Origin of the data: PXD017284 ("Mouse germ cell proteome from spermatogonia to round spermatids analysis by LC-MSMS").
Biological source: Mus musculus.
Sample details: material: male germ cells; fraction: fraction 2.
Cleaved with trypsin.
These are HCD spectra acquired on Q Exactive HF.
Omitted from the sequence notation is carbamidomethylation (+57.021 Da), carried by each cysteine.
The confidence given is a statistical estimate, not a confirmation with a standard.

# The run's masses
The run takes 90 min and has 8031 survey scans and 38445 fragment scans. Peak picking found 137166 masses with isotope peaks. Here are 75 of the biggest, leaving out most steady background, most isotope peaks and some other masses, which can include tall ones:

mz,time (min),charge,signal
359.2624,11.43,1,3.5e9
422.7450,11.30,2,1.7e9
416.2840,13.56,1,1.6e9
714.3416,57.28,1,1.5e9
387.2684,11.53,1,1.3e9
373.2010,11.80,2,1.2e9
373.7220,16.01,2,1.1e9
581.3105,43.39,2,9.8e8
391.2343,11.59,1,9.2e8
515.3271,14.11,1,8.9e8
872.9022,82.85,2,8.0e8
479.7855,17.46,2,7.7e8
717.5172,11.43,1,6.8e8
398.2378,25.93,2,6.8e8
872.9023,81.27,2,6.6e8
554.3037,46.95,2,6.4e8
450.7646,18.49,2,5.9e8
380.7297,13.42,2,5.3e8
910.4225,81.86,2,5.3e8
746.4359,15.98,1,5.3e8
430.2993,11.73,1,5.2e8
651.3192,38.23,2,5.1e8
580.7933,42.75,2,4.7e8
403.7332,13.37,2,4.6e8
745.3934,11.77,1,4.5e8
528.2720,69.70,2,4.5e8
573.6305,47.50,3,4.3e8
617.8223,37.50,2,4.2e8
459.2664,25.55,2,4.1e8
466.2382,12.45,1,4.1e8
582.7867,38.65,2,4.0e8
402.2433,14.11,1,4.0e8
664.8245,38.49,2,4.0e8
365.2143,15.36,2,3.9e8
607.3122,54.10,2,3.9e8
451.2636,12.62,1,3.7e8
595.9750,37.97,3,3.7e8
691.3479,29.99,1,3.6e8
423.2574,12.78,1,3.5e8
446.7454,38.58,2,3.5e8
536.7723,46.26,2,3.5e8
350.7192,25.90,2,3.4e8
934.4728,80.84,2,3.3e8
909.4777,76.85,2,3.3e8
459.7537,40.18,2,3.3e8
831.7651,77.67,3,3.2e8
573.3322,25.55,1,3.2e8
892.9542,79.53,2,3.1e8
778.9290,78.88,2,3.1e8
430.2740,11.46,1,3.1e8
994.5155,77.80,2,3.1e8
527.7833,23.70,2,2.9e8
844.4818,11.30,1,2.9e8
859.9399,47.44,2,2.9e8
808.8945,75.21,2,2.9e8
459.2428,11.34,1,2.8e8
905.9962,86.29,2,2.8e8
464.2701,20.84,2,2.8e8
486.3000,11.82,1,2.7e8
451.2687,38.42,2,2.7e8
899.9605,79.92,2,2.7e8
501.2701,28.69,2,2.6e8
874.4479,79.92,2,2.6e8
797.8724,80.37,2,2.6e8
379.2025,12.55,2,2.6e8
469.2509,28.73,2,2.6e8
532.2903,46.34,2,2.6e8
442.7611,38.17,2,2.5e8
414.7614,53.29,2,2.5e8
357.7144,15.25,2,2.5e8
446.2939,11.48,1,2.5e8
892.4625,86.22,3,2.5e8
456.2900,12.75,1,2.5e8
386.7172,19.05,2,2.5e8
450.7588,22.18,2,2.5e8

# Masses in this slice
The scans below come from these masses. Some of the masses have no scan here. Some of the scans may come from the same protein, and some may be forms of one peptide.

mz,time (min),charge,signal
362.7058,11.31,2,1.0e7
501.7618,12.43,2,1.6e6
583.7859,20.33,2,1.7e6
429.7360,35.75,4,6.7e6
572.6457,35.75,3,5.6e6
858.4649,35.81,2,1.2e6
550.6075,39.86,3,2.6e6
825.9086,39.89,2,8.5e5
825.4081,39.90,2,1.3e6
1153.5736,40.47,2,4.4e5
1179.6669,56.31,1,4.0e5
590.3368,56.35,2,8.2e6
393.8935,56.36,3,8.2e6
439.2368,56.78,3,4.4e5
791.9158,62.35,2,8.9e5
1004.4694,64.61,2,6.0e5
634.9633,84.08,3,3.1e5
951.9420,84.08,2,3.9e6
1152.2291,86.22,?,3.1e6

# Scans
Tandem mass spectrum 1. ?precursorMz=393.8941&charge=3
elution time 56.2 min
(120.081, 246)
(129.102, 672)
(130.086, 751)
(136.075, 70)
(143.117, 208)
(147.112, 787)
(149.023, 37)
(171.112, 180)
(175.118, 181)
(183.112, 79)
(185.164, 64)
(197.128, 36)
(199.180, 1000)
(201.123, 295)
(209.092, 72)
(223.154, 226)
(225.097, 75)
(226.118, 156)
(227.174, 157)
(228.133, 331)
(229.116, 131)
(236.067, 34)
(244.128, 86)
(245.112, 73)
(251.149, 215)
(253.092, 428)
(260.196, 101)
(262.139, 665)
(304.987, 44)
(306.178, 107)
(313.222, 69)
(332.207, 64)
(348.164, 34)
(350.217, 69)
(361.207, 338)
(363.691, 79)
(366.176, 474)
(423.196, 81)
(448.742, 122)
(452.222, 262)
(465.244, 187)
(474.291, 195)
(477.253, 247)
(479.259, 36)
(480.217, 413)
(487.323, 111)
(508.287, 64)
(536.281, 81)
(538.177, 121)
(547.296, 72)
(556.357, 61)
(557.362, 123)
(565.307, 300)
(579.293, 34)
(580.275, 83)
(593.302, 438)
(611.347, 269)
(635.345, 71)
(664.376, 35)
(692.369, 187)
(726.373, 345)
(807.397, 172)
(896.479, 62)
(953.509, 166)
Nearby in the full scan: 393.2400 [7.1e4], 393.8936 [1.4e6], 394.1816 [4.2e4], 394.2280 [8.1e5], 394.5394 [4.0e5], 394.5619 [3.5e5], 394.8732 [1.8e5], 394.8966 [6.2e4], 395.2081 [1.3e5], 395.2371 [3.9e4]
Assignments: [(147.112, "y1"), (262.139, "y2"), (361.207, "y3"), (474.291, "y4"), (611.347, "y5"), (306.178, "y5++"), (726.373, "y6"), (363.691, "y6++"), (896.479, "y8"), (448.742, "y8++"), (953.509, "y9"), (477.253, "y9++"), (227.174, "b2"), (129.102, "y1-H2O"), (130.086, "y1-NH3"), (244.128, "y2-H2O"), (245.112, "y2-NH3"), (199.180, "a2"), (143.117, "internal LG-CO"), (171.112, "internal LG"), (201.123, "internal LD-CO"), (223.154, "internal HI-CO"), (225.097, "internal DH-CO"), (228.133, "internal LGG"), (229.116, "internal LD"), (251.149, "internal HI"), (253.092, "internal DH"), (350.217, "internal HIV"), (366.176, "internal LDH"), (423.196, "internal GLDH"), (465.244, "internal DHIV"), (479.259, "internal LDHI")]
Match: LLGGLDHIVDK - 0.99
From: Wings apart-like protein homolog (Wapl, Q65Z40)

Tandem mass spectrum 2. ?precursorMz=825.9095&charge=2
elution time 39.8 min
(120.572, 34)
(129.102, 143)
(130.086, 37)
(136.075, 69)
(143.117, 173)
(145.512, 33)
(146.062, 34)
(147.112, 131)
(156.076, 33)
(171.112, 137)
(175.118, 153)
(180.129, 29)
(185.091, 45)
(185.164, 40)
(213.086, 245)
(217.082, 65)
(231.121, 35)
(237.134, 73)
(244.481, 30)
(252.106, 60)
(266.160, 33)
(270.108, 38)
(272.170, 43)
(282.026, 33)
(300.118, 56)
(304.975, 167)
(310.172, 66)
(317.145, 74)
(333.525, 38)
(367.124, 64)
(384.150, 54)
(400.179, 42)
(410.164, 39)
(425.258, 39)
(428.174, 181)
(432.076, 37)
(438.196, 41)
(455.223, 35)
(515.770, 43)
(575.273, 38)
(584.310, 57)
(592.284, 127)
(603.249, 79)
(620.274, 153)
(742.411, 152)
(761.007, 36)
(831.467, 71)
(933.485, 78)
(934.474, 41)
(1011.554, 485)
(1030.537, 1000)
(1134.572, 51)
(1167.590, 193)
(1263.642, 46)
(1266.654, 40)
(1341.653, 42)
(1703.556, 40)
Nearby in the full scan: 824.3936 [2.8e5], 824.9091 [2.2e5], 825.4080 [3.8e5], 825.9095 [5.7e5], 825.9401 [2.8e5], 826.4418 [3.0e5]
Assignments: [(175.118, "y1"), (933.485, "y8"), (1030.537, "y9"), (515.770, "y9++"), (1167.590, "y10"), (1266.654, "y11"), (384.150, "b4"), (620.274, "b6"), (367.124, "b4-NH3"), (603.249, "b6-NH3"), (592.284, "a6"), (270.108, "internal GPD")]
Match: NGPDVHPGANFIQQR with an M+1 precursor - 0.90
From: DNA-directed RNA polymerase subunit (Polr3a, B2RXC6)

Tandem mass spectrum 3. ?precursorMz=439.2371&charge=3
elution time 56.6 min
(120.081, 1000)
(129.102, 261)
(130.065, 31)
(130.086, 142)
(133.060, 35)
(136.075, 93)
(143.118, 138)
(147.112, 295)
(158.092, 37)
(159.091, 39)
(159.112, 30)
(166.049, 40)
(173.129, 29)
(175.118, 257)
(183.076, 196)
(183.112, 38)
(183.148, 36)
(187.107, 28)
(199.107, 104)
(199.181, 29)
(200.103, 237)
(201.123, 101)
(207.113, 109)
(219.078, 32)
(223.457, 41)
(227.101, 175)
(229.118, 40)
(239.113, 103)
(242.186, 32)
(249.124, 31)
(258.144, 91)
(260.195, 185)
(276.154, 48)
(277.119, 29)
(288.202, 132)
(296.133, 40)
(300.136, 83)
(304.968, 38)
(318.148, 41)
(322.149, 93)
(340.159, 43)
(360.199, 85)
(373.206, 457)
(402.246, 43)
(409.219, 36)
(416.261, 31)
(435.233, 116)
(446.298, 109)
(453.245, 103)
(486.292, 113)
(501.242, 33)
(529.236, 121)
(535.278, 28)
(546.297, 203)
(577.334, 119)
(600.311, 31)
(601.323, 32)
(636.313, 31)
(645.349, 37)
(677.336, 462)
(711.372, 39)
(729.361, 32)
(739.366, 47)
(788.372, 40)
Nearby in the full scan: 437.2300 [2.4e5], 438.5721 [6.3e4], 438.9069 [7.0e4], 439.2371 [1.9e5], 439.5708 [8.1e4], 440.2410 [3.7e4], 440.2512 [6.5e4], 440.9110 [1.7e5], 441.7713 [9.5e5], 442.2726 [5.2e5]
Assignments: [(147.112, "y1"), (260.195, "y2"), (446.298, "y4"), (577.334, "y5"), (529.236, "b4"), (739.366, "b6"), (129.102, "y1-H2O"), (130.086, "y1-NH3"), (242.186, "y2-H2O"), (501.242, "a4"), (711.372, "a6")]
Match: DQREPLMSVLK - 0.90
From: Serine/threonine-protein kinase ATR (Atr, Q9JKK8)

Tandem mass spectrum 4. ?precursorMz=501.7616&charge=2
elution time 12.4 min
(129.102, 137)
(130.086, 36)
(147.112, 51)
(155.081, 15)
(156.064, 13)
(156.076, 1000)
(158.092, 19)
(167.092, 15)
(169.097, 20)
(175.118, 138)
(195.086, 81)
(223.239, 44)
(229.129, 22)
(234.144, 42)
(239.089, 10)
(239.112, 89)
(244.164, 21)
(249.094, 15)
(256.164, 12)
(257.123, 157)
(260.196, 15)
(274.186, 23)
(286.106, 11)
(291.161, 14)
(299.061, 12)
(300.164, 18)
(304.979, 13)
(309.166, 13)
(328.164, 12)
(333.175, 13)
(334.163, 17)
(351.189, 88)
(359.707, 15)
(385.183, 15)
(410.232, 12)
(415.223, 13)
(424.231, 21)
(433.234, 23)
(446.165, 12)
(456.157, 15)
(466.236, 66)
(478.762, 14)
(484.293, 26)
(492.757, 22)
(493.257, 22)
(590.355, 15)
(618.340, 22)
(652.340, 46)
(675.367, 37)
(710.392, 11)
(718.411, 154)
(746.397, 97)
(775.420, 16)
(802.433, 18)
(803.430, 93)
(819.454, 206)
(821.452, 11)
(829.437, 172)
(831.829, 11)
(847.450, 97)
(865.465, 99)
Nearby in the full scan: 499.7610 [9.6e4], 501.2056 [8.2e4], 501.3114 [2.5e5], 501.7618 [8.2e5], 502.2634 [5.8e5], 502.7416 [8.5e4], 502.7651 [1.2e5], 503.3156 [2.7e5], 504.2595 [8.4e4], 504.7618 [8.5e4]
Assignments: [(156.076, "y1"), (257.123, "y2"), (328.164, "y3"), (385.183, "y4"), (652.340, "y7"), (865.465, "y9"), (433.234, "y9++"), (195.086, "b2"), (351.189, "b3"), (618.340, "b6"), (675.367, "b7"), (746.397, "b8"), (847.450, "b9"), (424.231, "b9++"), (239.112, "y2-H2O"), (333.175, "b3-H2O"), (334.163, "b3-NH3"), (829.437, "b9-H2O"), (415.223, "b9-H2O++"), (167.092, "a2"), (718.411, "a8"), (819.454, "a9"), (492.757, "precursor-H2O++"), (493.257, "precursor-NH3++"), (155.081, "internal PG")]
Match: HGRPGIGATH - 0.99
From: Small ribosomal subunit protein uS19 (Rps15, P62843)

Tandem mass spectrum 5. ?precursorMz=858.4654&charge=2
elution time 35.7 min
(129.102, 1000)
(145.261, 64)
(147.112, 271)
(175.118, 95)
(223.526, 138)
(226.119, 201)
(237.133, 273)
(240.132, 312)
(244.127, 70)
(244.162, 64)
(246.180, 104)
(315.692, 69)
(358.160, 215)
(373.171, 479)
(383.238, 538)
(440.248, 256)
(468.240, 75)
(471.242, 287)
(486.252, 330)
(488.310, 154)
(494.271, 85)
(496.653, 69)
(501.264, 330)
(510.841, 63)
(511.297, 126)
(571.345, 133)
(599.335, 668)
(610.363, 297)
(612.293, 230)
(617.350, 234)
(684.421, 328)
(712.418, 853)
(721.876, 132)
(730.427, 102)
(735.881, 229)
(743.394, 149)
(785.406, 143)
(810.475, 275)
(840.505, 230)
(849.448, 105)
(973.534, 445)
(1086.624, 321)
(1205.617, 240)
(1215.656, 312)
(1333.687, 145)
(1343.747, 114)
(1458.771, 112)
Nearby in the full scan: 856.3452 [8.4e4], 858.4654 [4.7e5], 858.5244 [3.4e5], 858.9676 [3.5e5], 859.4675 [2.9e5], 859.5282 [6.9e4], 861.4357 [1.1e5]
Assignments: [(147.112, "y1"), (246.180, "y2"), (383.238, "y3"), (511.297, "y4"), (610.363, "y5"), (810.475, "y7"), (973.534, "y8"), (1086.624, "y9"), (1215.656, "y10"), (1343.747, "y11"), (1458.771, "y12"), (373.171, "b3"), (501.264, "b4"), (743.394, "b6"), (1205.617, "b10"), (1333.687, "b11"), (735.881, "b12++"), (785.406, "b13++"), (129.102, "y1-H2O"), (494.271, "y4-NH3"), (599.335, "y10-H2O++"), (240.132, "b2-H2O"), (612.293, "b5-H2O"), (849.448, "precursor-H2O++"), (237.133, "internal HV"), (244.127, "internal DK"), (486.252, "internal DKEL")]
Match: KEDKELYTVVQHVK - 0.99
From: Wings apart-like protein homolog (Wapl, Q65Z40)

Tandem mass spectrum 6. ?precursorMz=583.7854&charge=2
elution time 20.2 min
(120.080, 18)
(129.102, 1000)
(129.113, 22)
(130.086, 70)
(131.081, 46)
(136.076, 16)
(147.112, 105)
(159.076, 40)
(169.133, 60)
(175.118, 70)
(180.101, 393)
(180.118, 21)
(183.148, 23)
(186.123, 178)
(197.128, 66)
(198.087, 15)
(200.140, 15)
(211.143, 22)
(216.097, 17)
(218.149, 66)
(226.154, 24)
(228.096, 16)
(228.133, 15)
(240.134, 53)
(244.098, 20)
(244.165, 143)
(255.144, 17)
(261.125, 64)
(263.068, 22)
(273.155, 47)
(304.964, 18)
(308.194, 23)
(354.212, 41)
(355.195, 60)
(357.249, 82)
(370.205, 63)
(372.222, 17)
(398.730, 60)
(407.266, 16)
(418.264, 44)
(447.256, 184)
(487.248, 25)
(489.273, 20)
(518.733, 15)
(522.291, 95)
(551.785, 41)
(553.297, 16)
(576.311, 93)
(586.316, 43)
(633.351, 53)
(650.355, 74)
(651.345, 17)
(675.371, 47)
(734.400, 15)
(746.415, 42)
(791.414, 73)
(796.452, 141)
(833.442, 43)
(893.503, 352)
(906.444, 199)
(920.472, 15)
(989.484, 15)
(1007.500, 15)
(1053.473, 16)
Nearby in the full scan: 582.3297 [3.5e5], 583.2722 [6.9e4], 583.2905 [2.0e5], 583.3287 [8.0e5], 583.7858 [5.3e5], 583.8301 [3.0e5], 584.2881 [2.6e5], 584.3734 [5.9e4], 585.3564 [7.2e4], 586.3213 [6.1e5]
Assignments: [(147.112, "y1"), (218.149, "y2"), (418.264, "y4"), (633.351, "y6"), (734.400, "y7"), (791.414, "y8"), (906.444, "y9"), (1053.473, "y10"), (261.125, "b2"), (129.102, "y1-H2O"), (130.086, "y1-NH3"), (200.140, "y2-H2O"), (989.484, "y10-CH4SO"), (518.733, "y10-NH3++"), (197.128, "b2-CH4SO"), (551.785, "precursor-CH4SO++")]
Match: LM[Oxidation]DGTSQSLAK - 0.99
From: Wings apart-like protein homolog (Wapl, Q65Z40)

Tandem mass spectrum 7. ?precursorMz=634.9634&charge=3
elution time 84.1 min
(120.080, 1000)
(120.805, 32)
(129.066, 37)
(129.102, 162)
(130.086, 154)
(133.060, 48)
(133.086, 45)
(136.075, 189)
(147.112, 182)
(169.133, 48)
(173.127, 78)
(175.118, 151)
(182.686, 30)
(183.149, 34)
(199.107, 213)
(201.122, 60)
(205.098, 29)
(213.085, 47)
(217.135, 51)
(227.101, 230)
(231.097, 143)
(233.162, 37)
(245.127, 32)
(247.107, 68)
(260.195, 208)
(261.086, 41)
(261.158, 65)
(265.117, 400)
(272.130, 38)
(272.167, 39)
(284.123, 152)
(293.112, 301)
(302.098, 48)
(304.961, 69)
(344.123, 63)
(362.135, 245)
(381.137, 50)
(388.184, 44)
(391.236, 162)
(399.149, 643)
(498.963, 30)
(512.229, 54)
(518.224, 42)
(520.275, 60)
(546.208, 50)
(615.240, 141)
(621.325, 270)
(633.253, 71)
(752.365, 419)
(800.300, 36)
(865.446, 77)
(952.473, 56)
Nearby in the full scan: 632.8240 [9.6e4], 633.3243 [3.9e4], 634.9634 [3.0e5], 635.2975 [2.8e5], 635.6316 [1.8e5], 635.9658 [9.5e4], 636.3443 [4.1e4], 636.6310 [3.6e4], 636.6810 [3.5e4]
Assignments: [(147.112, "y1"), (260.195, "y2"), (391.236, "y3"), (520.275, "y4"), (621.325, "y5"), (752.365, "y6"), (865.446, "y7"), (952.473, "y8"), (293.112, "b2"), (129.102, "y1-H2O"), (130.086, "y1-NH3"), (388.184, "b3-H2O"), (265.117, "a2"), (173.127, "internal SI-CO"), (199.107, "internal PE-CO"), (201.122, "internal SI"), (213.085, "internal TE-H2O"), (227.101, "internal PE"), (231.097, "internal TE"), (284.123, "internal PEG"), (302.098, "internal EGD"), (344.123, "internal MTE-H2O"), (362.135, "internal MTE"), (399.149, "internal PEGD"), (120.080, "Imm-F"), (136.075, "Imm-Y")]
Match: EYLPEGDFSIMTEMLK - 0.99
From: Wings apart-like protein homolog (Wapl, Q65Z40)

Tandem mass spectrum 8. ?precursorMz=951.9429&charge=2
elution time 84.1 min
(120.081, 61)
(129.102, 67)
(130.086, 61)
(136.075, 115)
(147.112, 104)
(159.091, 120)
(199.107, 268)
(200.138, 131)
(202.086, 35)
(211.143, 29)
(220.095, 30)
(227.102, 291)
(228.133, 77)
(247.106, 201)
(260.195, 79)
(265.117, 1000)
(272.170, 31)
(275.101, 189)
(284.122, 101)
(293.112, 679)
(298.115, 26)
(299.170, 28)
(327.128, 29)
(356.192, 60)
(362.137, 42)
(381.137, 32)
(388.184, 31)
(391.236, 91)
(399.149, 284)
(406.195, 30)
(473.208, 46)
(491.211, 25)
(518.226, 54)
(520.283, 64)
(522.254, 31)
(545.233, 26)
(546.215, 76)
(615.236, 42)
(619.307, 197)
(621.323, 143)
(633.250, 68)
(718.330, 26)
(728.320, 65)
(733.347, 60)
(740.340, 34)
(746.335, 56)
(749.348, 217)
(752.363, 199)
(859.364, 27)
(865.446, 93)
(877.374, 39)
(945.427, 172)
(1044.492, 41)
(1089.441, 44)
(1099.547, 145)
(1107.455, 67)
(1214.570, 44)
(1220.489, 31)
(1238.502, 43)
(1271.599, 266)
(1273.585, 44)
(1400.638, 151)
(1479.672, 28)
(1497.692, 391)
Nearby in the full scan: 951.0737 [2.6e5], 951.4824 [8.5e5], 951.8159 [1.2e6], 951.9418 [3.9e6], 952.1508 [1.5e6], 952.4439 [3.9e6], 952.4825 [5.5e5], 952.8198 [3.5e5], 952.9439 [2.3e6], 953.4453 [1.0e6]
Same neutral mass as scan 7, at another charge and at about the same time. Shared peaks include scan 7's b2, y1, y2, y3, y4, y5, y6 and y7.
Assignments: [(147.112, "y1"), (260.195, "y2"), (391.236, "y3"), (520.283, "y4"), (621.323, "y5"), (752.363, "y6"), (865.446, "y7"), (1099.547, "y9"), (1214.570, "y10"), (1271.599, "y11"), (1400.638, "y12"), (1497.692, "y13"), (749.348, "y13++"), (293.112, "b2"), (406.195, "b3"), (129.102, "y1-H2O"), (130.086, "y1-NH3"), (1479.672, "y13-H2O"), (740.340, "y13-H2O++"), (275.101, "b2-H2O"), (388.184, "b3-H2O"), (265.117, "a2"), (199.107, "internal PE-CO"), (211.143, "internal LP"), (227.102, "internal PE"), (284.122, "internal PEG"), (362.137, "internal MTE"), (399.149, "internal PEGD"), (546.215, "internal PEGDF"), (633.250, "internal PEGDFS"), (120.081, "Imm-F"), (136.075, "Imm-Y")]
Match: EYLPEGDFSIMTEMLK - 0.99
From: Wings apart-like protein homolog (Wapl, Q65Z40)
Another precursor seems to contribute: NIQVDEANLLTWQGLIVPDNPPYDK, charge 3, m/z 951.48; its peaks: b2 228.133, b3 356.192, y4 522.254, y5 619.307, y6 733.347, y8 945.427, y9 1044.492

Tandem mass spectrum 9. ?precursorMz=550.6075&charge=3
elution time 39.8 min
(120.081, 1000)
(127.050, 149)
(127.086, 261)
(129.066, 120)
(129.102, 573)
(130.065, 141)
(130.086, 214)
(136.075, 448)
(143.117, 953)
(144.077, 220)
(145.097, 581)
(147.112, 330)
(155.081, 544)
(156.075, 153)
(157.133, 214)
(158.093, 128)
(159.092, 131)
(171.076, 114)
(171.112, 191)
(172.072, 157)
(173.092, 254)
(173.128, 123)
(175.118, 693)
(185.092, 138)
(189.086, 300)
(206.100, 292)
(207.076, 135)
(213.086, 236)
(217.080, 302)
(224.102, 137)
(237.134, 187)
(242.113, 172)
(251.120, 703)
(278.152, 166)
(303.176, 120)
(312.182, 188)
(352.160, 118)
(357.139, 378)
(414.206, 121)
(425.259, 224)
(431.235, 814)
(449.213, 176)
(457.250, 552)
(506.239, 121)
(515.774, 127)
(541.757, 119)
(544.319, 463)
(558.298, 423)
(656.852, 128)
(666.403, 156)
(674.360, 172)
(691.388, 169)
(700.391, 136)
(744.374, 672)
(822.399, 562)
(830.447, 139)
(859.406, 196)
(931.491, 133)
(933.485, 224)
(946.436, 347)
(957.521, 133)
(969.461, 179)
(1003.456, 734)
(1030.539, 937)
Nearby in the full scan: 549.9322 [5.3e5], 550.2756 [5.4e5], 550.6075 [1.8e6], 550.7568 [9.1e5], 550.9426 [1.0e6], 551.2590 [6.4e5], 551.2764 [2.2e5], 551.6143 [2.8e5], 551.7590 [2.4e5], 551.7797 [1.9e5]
Assignments: [(175.118, "y1"), (303.176, "y2"), (431.235, "y3"), (544.319, "y4"), (691.388, "y5"), (933.485, "y8"), (1030.539, "y9"), (515.774, "y9++"), (172.072, "b2"), (158.093, "y1-NH3"), (414.206, "y3-NH3"), (674.360, "y5-NH3"), (144.077, "a2"), (352.160, "internal DVH"), (449.213, "internal PDVH"), (120.081, "Imm-F")]
Match: NGPDVHPGANFIQQR - 0.99
From: DNA-directed RNA polymerase subunit (Polr3a, B2RXC6)

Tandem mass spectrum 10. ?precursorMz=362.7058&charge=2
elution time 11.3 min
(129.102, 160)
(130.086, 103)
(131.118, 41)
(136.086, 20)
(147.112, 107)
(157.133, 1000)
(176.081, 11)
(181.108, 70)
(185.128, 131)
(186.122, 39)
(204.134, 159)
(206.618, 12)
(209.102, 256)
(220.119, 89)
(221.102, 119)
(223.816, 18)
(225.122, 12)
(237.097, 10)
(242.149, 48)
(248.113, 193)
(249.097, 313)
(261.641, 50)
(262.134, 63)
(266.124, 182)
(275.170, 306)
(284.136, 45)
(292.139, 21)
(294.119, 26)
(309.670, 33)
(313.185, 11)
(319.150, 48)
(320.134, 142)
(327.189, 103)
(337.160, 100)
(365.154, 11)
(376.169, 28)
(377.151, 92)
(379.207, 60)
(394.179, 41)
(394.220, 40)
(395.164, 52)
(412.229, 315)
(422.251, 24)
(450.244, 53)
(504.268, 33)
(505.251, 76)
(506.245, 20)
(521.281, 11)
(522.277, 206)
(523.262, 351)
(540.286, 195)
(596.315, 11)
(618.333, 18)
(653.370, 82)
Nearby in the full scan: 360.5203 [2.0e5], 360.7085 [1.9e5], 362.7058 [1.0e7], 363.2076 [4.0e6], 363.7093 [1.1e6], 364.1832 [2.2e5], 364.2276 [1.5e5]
Assignments: [(147.112, "y1"), (204.134, "y2"), (275.170, "y3"), (412.229, "y4"), (206.618, "y4++"), (540.286, "y5"), (653.370, "y6"), (327.189, "y6++"), (185.128, "b2"), (313.185, "b3"), (450.244, "b4"), (521.281, "b5"), (129.102, "y1-H2O"), (130.086, "y1-NH3"), (186.122, "y2-H2O"), (394.220, "y4-H2O"), (523.262, "y5-NH3"), (262.134, "y5-NH3++"), (157.133, "a2"), (422.251, "a4"), (181.108, "internal HA-CO"), (209.102, "internal HA"), (242.149, "internal LQ"), (266.124, "internal QH"), (337.160, "internal QHA"), (379.207, "internal LQH"), (394.179, "internal QHAG")]
Match: ALQHAGK - 0.99
From: Wings apart-like protein homolog (Wapl, Q65Z40)

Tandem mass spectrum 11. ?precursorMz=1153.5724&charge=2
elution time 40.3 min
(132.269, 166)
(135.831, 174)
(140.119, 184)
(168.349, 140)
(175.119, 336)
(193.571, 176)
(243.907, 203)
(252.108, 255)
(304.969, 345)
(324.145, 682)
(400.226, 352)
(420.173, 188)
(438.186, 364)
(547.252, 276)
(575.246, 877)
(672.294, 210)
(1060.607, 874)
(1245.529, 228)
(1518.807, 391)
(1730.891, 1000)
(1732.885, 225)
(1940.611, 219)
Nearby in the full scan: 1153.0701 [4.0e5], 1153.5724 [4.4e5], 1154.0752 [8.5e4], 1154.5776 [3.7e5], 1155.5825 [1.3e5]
Assignments: [(175.119, "y1"), (400.226, "y3"), (1060.607, "y10"), (1518.807, "y14"), (1730.891, "y16"), (324.145, "b2"), (438.186, "b3"), (575.246, "b4"), (672.294, "b5"), (1245.529, "b10"), (420.173, "b3-H2O"), (547.252, "a4"), (252.108, "internal NH")]
Match: HWNHPDSEELPGPPIAKPQR with an M+1 precursor - 0.90
From: Wings apart-like protein homolog (Wapl, Q65Z40)

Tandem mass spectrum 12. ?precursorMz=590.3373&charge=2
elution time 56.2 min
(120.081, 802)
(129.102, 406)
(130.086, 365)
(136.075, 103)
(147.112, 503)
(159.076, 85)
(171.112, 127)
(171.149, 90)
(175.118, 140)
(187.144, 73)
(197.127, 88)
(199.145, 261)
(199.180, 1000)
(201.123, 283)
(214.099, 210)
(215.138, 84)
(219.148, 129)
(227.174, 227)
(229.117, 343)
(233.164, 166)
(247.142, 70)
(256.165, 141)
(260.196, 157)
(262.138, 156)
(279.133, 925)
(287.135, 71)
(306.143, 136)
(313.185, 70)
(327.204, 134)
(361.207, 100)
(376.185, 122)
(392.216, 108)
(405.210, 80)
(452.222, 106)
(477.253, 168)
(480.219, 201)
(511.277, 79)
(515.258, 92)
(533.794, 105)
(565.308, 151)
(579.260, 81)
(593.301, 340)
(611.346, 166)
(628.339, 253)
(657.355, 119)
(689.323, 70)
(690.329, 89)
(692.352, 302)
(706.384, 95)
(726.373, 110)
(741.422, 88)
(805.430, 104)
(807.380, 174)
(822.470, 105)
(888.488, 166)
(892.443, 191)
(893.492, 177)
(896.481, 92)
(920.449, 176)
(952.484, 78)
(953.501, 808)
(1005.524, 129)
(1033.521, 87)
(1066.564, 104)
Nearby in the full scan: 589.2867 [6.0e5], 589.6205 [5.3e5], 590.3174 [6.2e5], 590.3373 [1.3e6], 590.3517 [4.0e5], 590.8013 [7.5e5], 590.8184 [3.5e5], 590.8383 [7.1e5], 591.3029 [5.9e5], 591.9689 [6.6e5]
The same neutral mass as scan 1, in a different charge state and at about the same time. The peaks in common include scan 1's y1, y2, y3, y5, y6, y8, y9 and y9++.
Assignments: [(147.112, "y1"), (262.138, "y2"), (361.207, "y3"), (611.346, "y5"), (726.373, "y6"), (896.481, "y8"), (953.501, "y9"), (477.253, "y9++"), (533.794, "y10++"), (227.174, "b2"), (706.384, "b7"), (129.102, "y1-H2O"), (130.086, "y1-NH3"), (199.180, "a2")]
Match: LLGGLDHIVDK - 0.99
From: Wings apart-like protein homolog (Wapl, Q65Z40)

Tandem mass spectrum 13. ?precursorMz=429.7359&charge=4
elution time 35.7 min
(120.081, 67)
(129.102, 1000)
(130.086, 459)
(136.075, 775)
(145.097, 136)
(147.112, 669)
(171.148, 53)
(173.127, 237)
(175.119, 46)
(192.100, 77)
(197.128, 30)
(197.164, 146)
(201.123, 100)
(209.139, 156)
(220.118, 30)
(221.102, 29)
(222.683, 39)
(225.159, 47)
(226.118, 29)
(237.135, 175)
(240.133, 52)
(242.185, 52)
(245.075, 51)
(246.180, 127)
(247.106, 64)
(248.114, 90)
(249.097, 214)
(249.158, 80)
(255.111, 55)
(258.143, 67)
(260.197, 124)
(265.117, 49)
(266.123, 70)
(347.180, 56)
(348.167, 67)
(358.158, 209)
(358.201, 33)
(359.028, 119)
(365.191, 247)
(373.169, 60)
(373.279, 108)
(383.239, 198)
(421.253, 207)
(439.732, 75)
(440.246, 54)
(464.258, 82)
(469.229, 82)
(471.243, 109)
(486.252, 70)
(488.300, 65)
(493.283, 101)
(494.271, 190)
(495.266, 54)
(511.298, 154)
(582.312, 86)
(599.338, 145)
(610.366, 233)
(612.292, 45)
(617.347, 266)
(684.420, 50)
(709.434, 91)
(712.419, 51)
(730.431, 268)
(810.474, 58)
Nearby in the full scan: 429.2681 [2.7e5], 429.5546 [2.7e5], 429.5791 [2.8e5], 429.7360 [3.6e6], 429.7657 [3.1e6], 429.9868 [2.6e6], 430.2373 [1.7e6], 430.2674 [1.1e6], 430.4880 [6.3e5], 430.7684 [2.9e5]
Same neutral mass as scan 5, at another charge and at about the same time. Recurring here: that scan's b3, y1, y2, y3, y4, y5 and y7.
Assignments: [(147.112, "y1"), (246.180, "y2"), (383.239, "y3"), (511.298, "y4"), (610.366, "y5"), (709.434, "y6"), (810.474, "y7"), (258.143, "b2"), (373.169, "b3"), (129.102, "y1-H2O"), (130.086, "y1-NH3"), (493.283, "y4-H2O"), (494.271, "y4-NH3"), (599.338, "y10-H2O++"), (240.133, "b2-H2O"), (612.292, "b5-H2O"), (365.191, "internal VQH"), (464.258, "internal VVQH"), (136.075, "Imm-Y")]
Match: KEDKELYTVVQHVK - 0.99
From: Wings apart-like protein homolog (Wapl, Q65Z40)
Another precursor seems to contribute: KIEDLIK, charge 2, m/z 429.77; its peaks: b2 242.185, y2 260.197, y3 373.279, b4 486.252, y5 617.347, b6 712.419, y6 730.431

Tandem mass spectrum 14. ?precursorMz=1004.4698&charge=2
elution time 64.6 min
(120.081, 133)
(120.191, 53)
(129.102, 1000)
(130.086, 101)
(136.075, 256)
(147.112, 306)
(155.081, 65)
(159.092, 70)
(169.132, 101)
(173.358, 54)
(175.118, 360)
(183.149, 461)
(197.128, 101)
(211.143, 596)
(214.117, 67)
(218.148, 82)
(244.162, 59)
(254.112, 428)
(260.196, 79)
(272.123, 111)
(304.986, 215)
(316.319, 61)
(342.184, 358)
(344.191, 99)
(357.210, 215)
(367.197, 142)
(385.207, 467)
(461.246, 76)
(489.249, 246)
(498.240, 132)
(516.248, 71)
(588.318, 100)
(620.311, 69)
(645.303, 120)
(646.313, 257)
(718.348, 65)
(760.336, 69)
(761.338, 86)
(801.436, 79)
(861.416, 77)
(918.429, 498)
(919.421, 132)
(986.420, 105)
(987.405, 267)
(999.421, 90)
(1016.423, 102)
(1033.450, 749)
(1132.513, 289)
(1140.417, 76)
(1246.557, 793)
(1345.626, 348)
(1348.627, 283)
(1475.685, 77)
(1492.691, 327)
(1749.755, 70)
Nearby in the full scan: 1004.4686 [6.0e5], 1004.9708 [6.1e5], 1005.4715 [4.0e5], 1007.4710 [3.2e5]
Assignments: [(147.112, "y1"), (218.148, "y2"), (646.313, "y6"), (861.416, "y8"), (918.429, "y9"), (1033.450, "y10"), (1132.513, "y11"), (1246.557, "y12"), (1345.626, "y13"), (1492.691, "y14"), (272.123, "b3"), (385.207, "b4"), (516.248, "b5"), (129.102, "y1-H2O"), (130.086, "y1-NH3"), (1016.423, "y10-NH3"), (1475.685, "y14-NH3"), (254.112, "b3-H2O"), (367.197, "b4-H2O"), (498.240, "b5-H2O"), (645.303, "b6-H2O"), (357.210, "a4"), (183.149, "internal PL-CO"), (211.143, "internal PL"), (214.117, "internal VN"), (342.184, "internal PLM"), (489.249, "internal PLMF"), (588.318, "internal PLMFV"), (120.081, "Imm-F")]
Match: SSPLMFVNVN[Deamidated]GSQGQNEAK - 0.95
From: Serine/threonine-protein kinase ATR (Atr, Q9JKK8)

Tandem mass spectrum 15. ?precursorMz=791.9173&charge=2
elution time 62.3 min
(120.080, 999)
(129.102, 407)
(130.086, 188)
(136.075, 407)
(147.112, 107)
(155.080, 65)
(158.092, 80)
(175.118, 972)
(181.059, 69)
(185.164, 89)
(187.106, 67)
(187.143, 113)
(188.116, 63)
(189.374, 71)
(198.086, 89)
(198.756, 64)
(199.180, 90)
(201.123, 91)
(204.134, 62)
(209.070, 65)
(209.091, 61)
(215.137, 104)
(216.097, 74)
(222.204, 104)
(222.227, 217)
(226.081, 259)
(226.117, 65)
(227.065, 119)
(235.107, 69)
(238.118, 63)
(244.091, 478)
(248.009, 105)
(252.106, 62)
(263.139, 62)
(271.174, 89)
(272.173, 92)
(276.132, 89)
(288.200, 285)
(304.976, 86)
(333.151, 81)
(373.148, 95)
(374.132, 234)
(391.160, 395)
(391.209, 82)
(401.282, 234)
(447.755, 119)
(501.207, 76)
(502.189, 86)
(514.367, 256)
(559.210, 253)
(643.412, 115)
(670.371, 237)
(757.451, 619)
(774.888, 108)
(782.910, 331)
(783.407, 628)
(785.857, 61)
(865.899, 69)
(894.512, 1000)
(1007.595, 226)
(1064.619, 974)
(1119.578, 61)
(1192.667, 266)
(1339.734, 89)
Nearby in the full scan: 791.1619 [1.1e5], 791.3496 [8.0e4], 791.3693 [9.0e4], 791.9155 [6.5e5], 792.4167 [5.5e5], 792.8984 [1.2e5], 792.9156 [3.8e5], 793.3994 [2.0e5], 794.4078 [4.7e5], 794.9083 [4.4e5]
Assignments: [(175.118, "y1"), (288.200, "y2"), (401.282, "y3"), (514.367, "y4"), (643.412, "y5"), (757.451, "y6"), (894.512, "y7"), (447.755, "y7++"), (1007.595, "y8"), (1064.619, "y9"), (1192.667, "y10"), (1339.734, "y11"), (670.371, "y11++"), (244.091, "b2"), (391.160, "b3"), (158.092, "y1-NH3"), (271.174, "y2-NH3"), (226.081, "b2-H2O"), (227.065, "b2-NH3"), (373.148, "b3-H2O"), (374.132, "b3-NH3"), (501.207, "b4-H2O"), (502.189, "b4-NH3"), (559.210, "b5-NH3"), (216.097, "a2"), (782.910, "precursor-H2O++"), (783.407, "precursor-NH3++"), (252.106, "internal HN"), (276.132, "internal FQ"), (333.151, "internal FQG"), (120.080, "Imm-F")]
Match: QDFQGLHNELLLR - 0.99
From: Serine/threonine-protein kinase ATR (Atr, Q9JKK8)

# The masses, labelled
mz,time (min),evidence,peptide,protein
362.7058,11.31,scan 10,ALQHAGK,Wapl
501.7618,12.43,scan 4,HGRPGIGATH,Rps15
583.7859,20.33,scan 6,LM[Oxidation]DGTSQSLAK,Wapl
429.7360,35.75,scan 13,KEDKELYTVVQHVK,Wapl
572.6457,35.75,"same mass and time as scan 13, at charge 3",KEDKELYTVVQHVK,Wapl
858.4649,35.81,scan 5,KEDKELYTVVQHVK,Wapl
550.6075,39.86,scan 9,NGPDVHPGANFIQQR,Polr3a
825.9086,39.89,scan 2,NGPDVHPGANFIQQR with an M+1 precursor,Polr3a
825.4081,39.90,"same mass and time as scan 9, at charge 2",NGPDVHPGANFIQQR,Polr3a
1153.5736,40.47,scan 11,HWNHPDSEELPGPPIAKPQR with an M+1 precursor,Wapl
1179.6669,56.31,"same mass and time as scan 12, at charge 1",LLGGLDHIVDK,Wapl
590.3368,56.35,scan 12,LLGGLDHIVDK,Wapl
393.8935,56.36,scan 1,LLGGLDHIVDK,Wapl
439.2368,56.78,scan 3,DQREPLMSVLK,Atr
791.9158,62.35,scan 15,QDFQGLHNELLLR,Atr
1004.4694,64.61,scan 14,SSPLMFVNVN[Deamidated]GSQGQNEAK,Atr
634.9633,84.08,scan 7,EYLPEGDFSIMTEMLK,Wapl
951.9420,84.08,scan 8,EYLPEGDFSIMTEMLK,Wapl
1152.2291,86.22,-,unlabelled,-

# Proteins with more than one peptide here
- Scans 1, 5, 6, 7, 8, 10, 11, 12 and 13: 6 peptides of Wings apart-like protein homolog (Wapl, Q65Z40). These scans cover residues 322-332, 568-587, 636-649, 826-836, 1118-1124 and 1155-1170 of its 1200 residues.
- Scans 3, 14 and 15: 3 peptides of Serine/threonine-protein kinase ATR (Atr, Q9JKK8). These scans cover residues 78-96, 1070-1082 and 2536-2546 of its 2635 residues.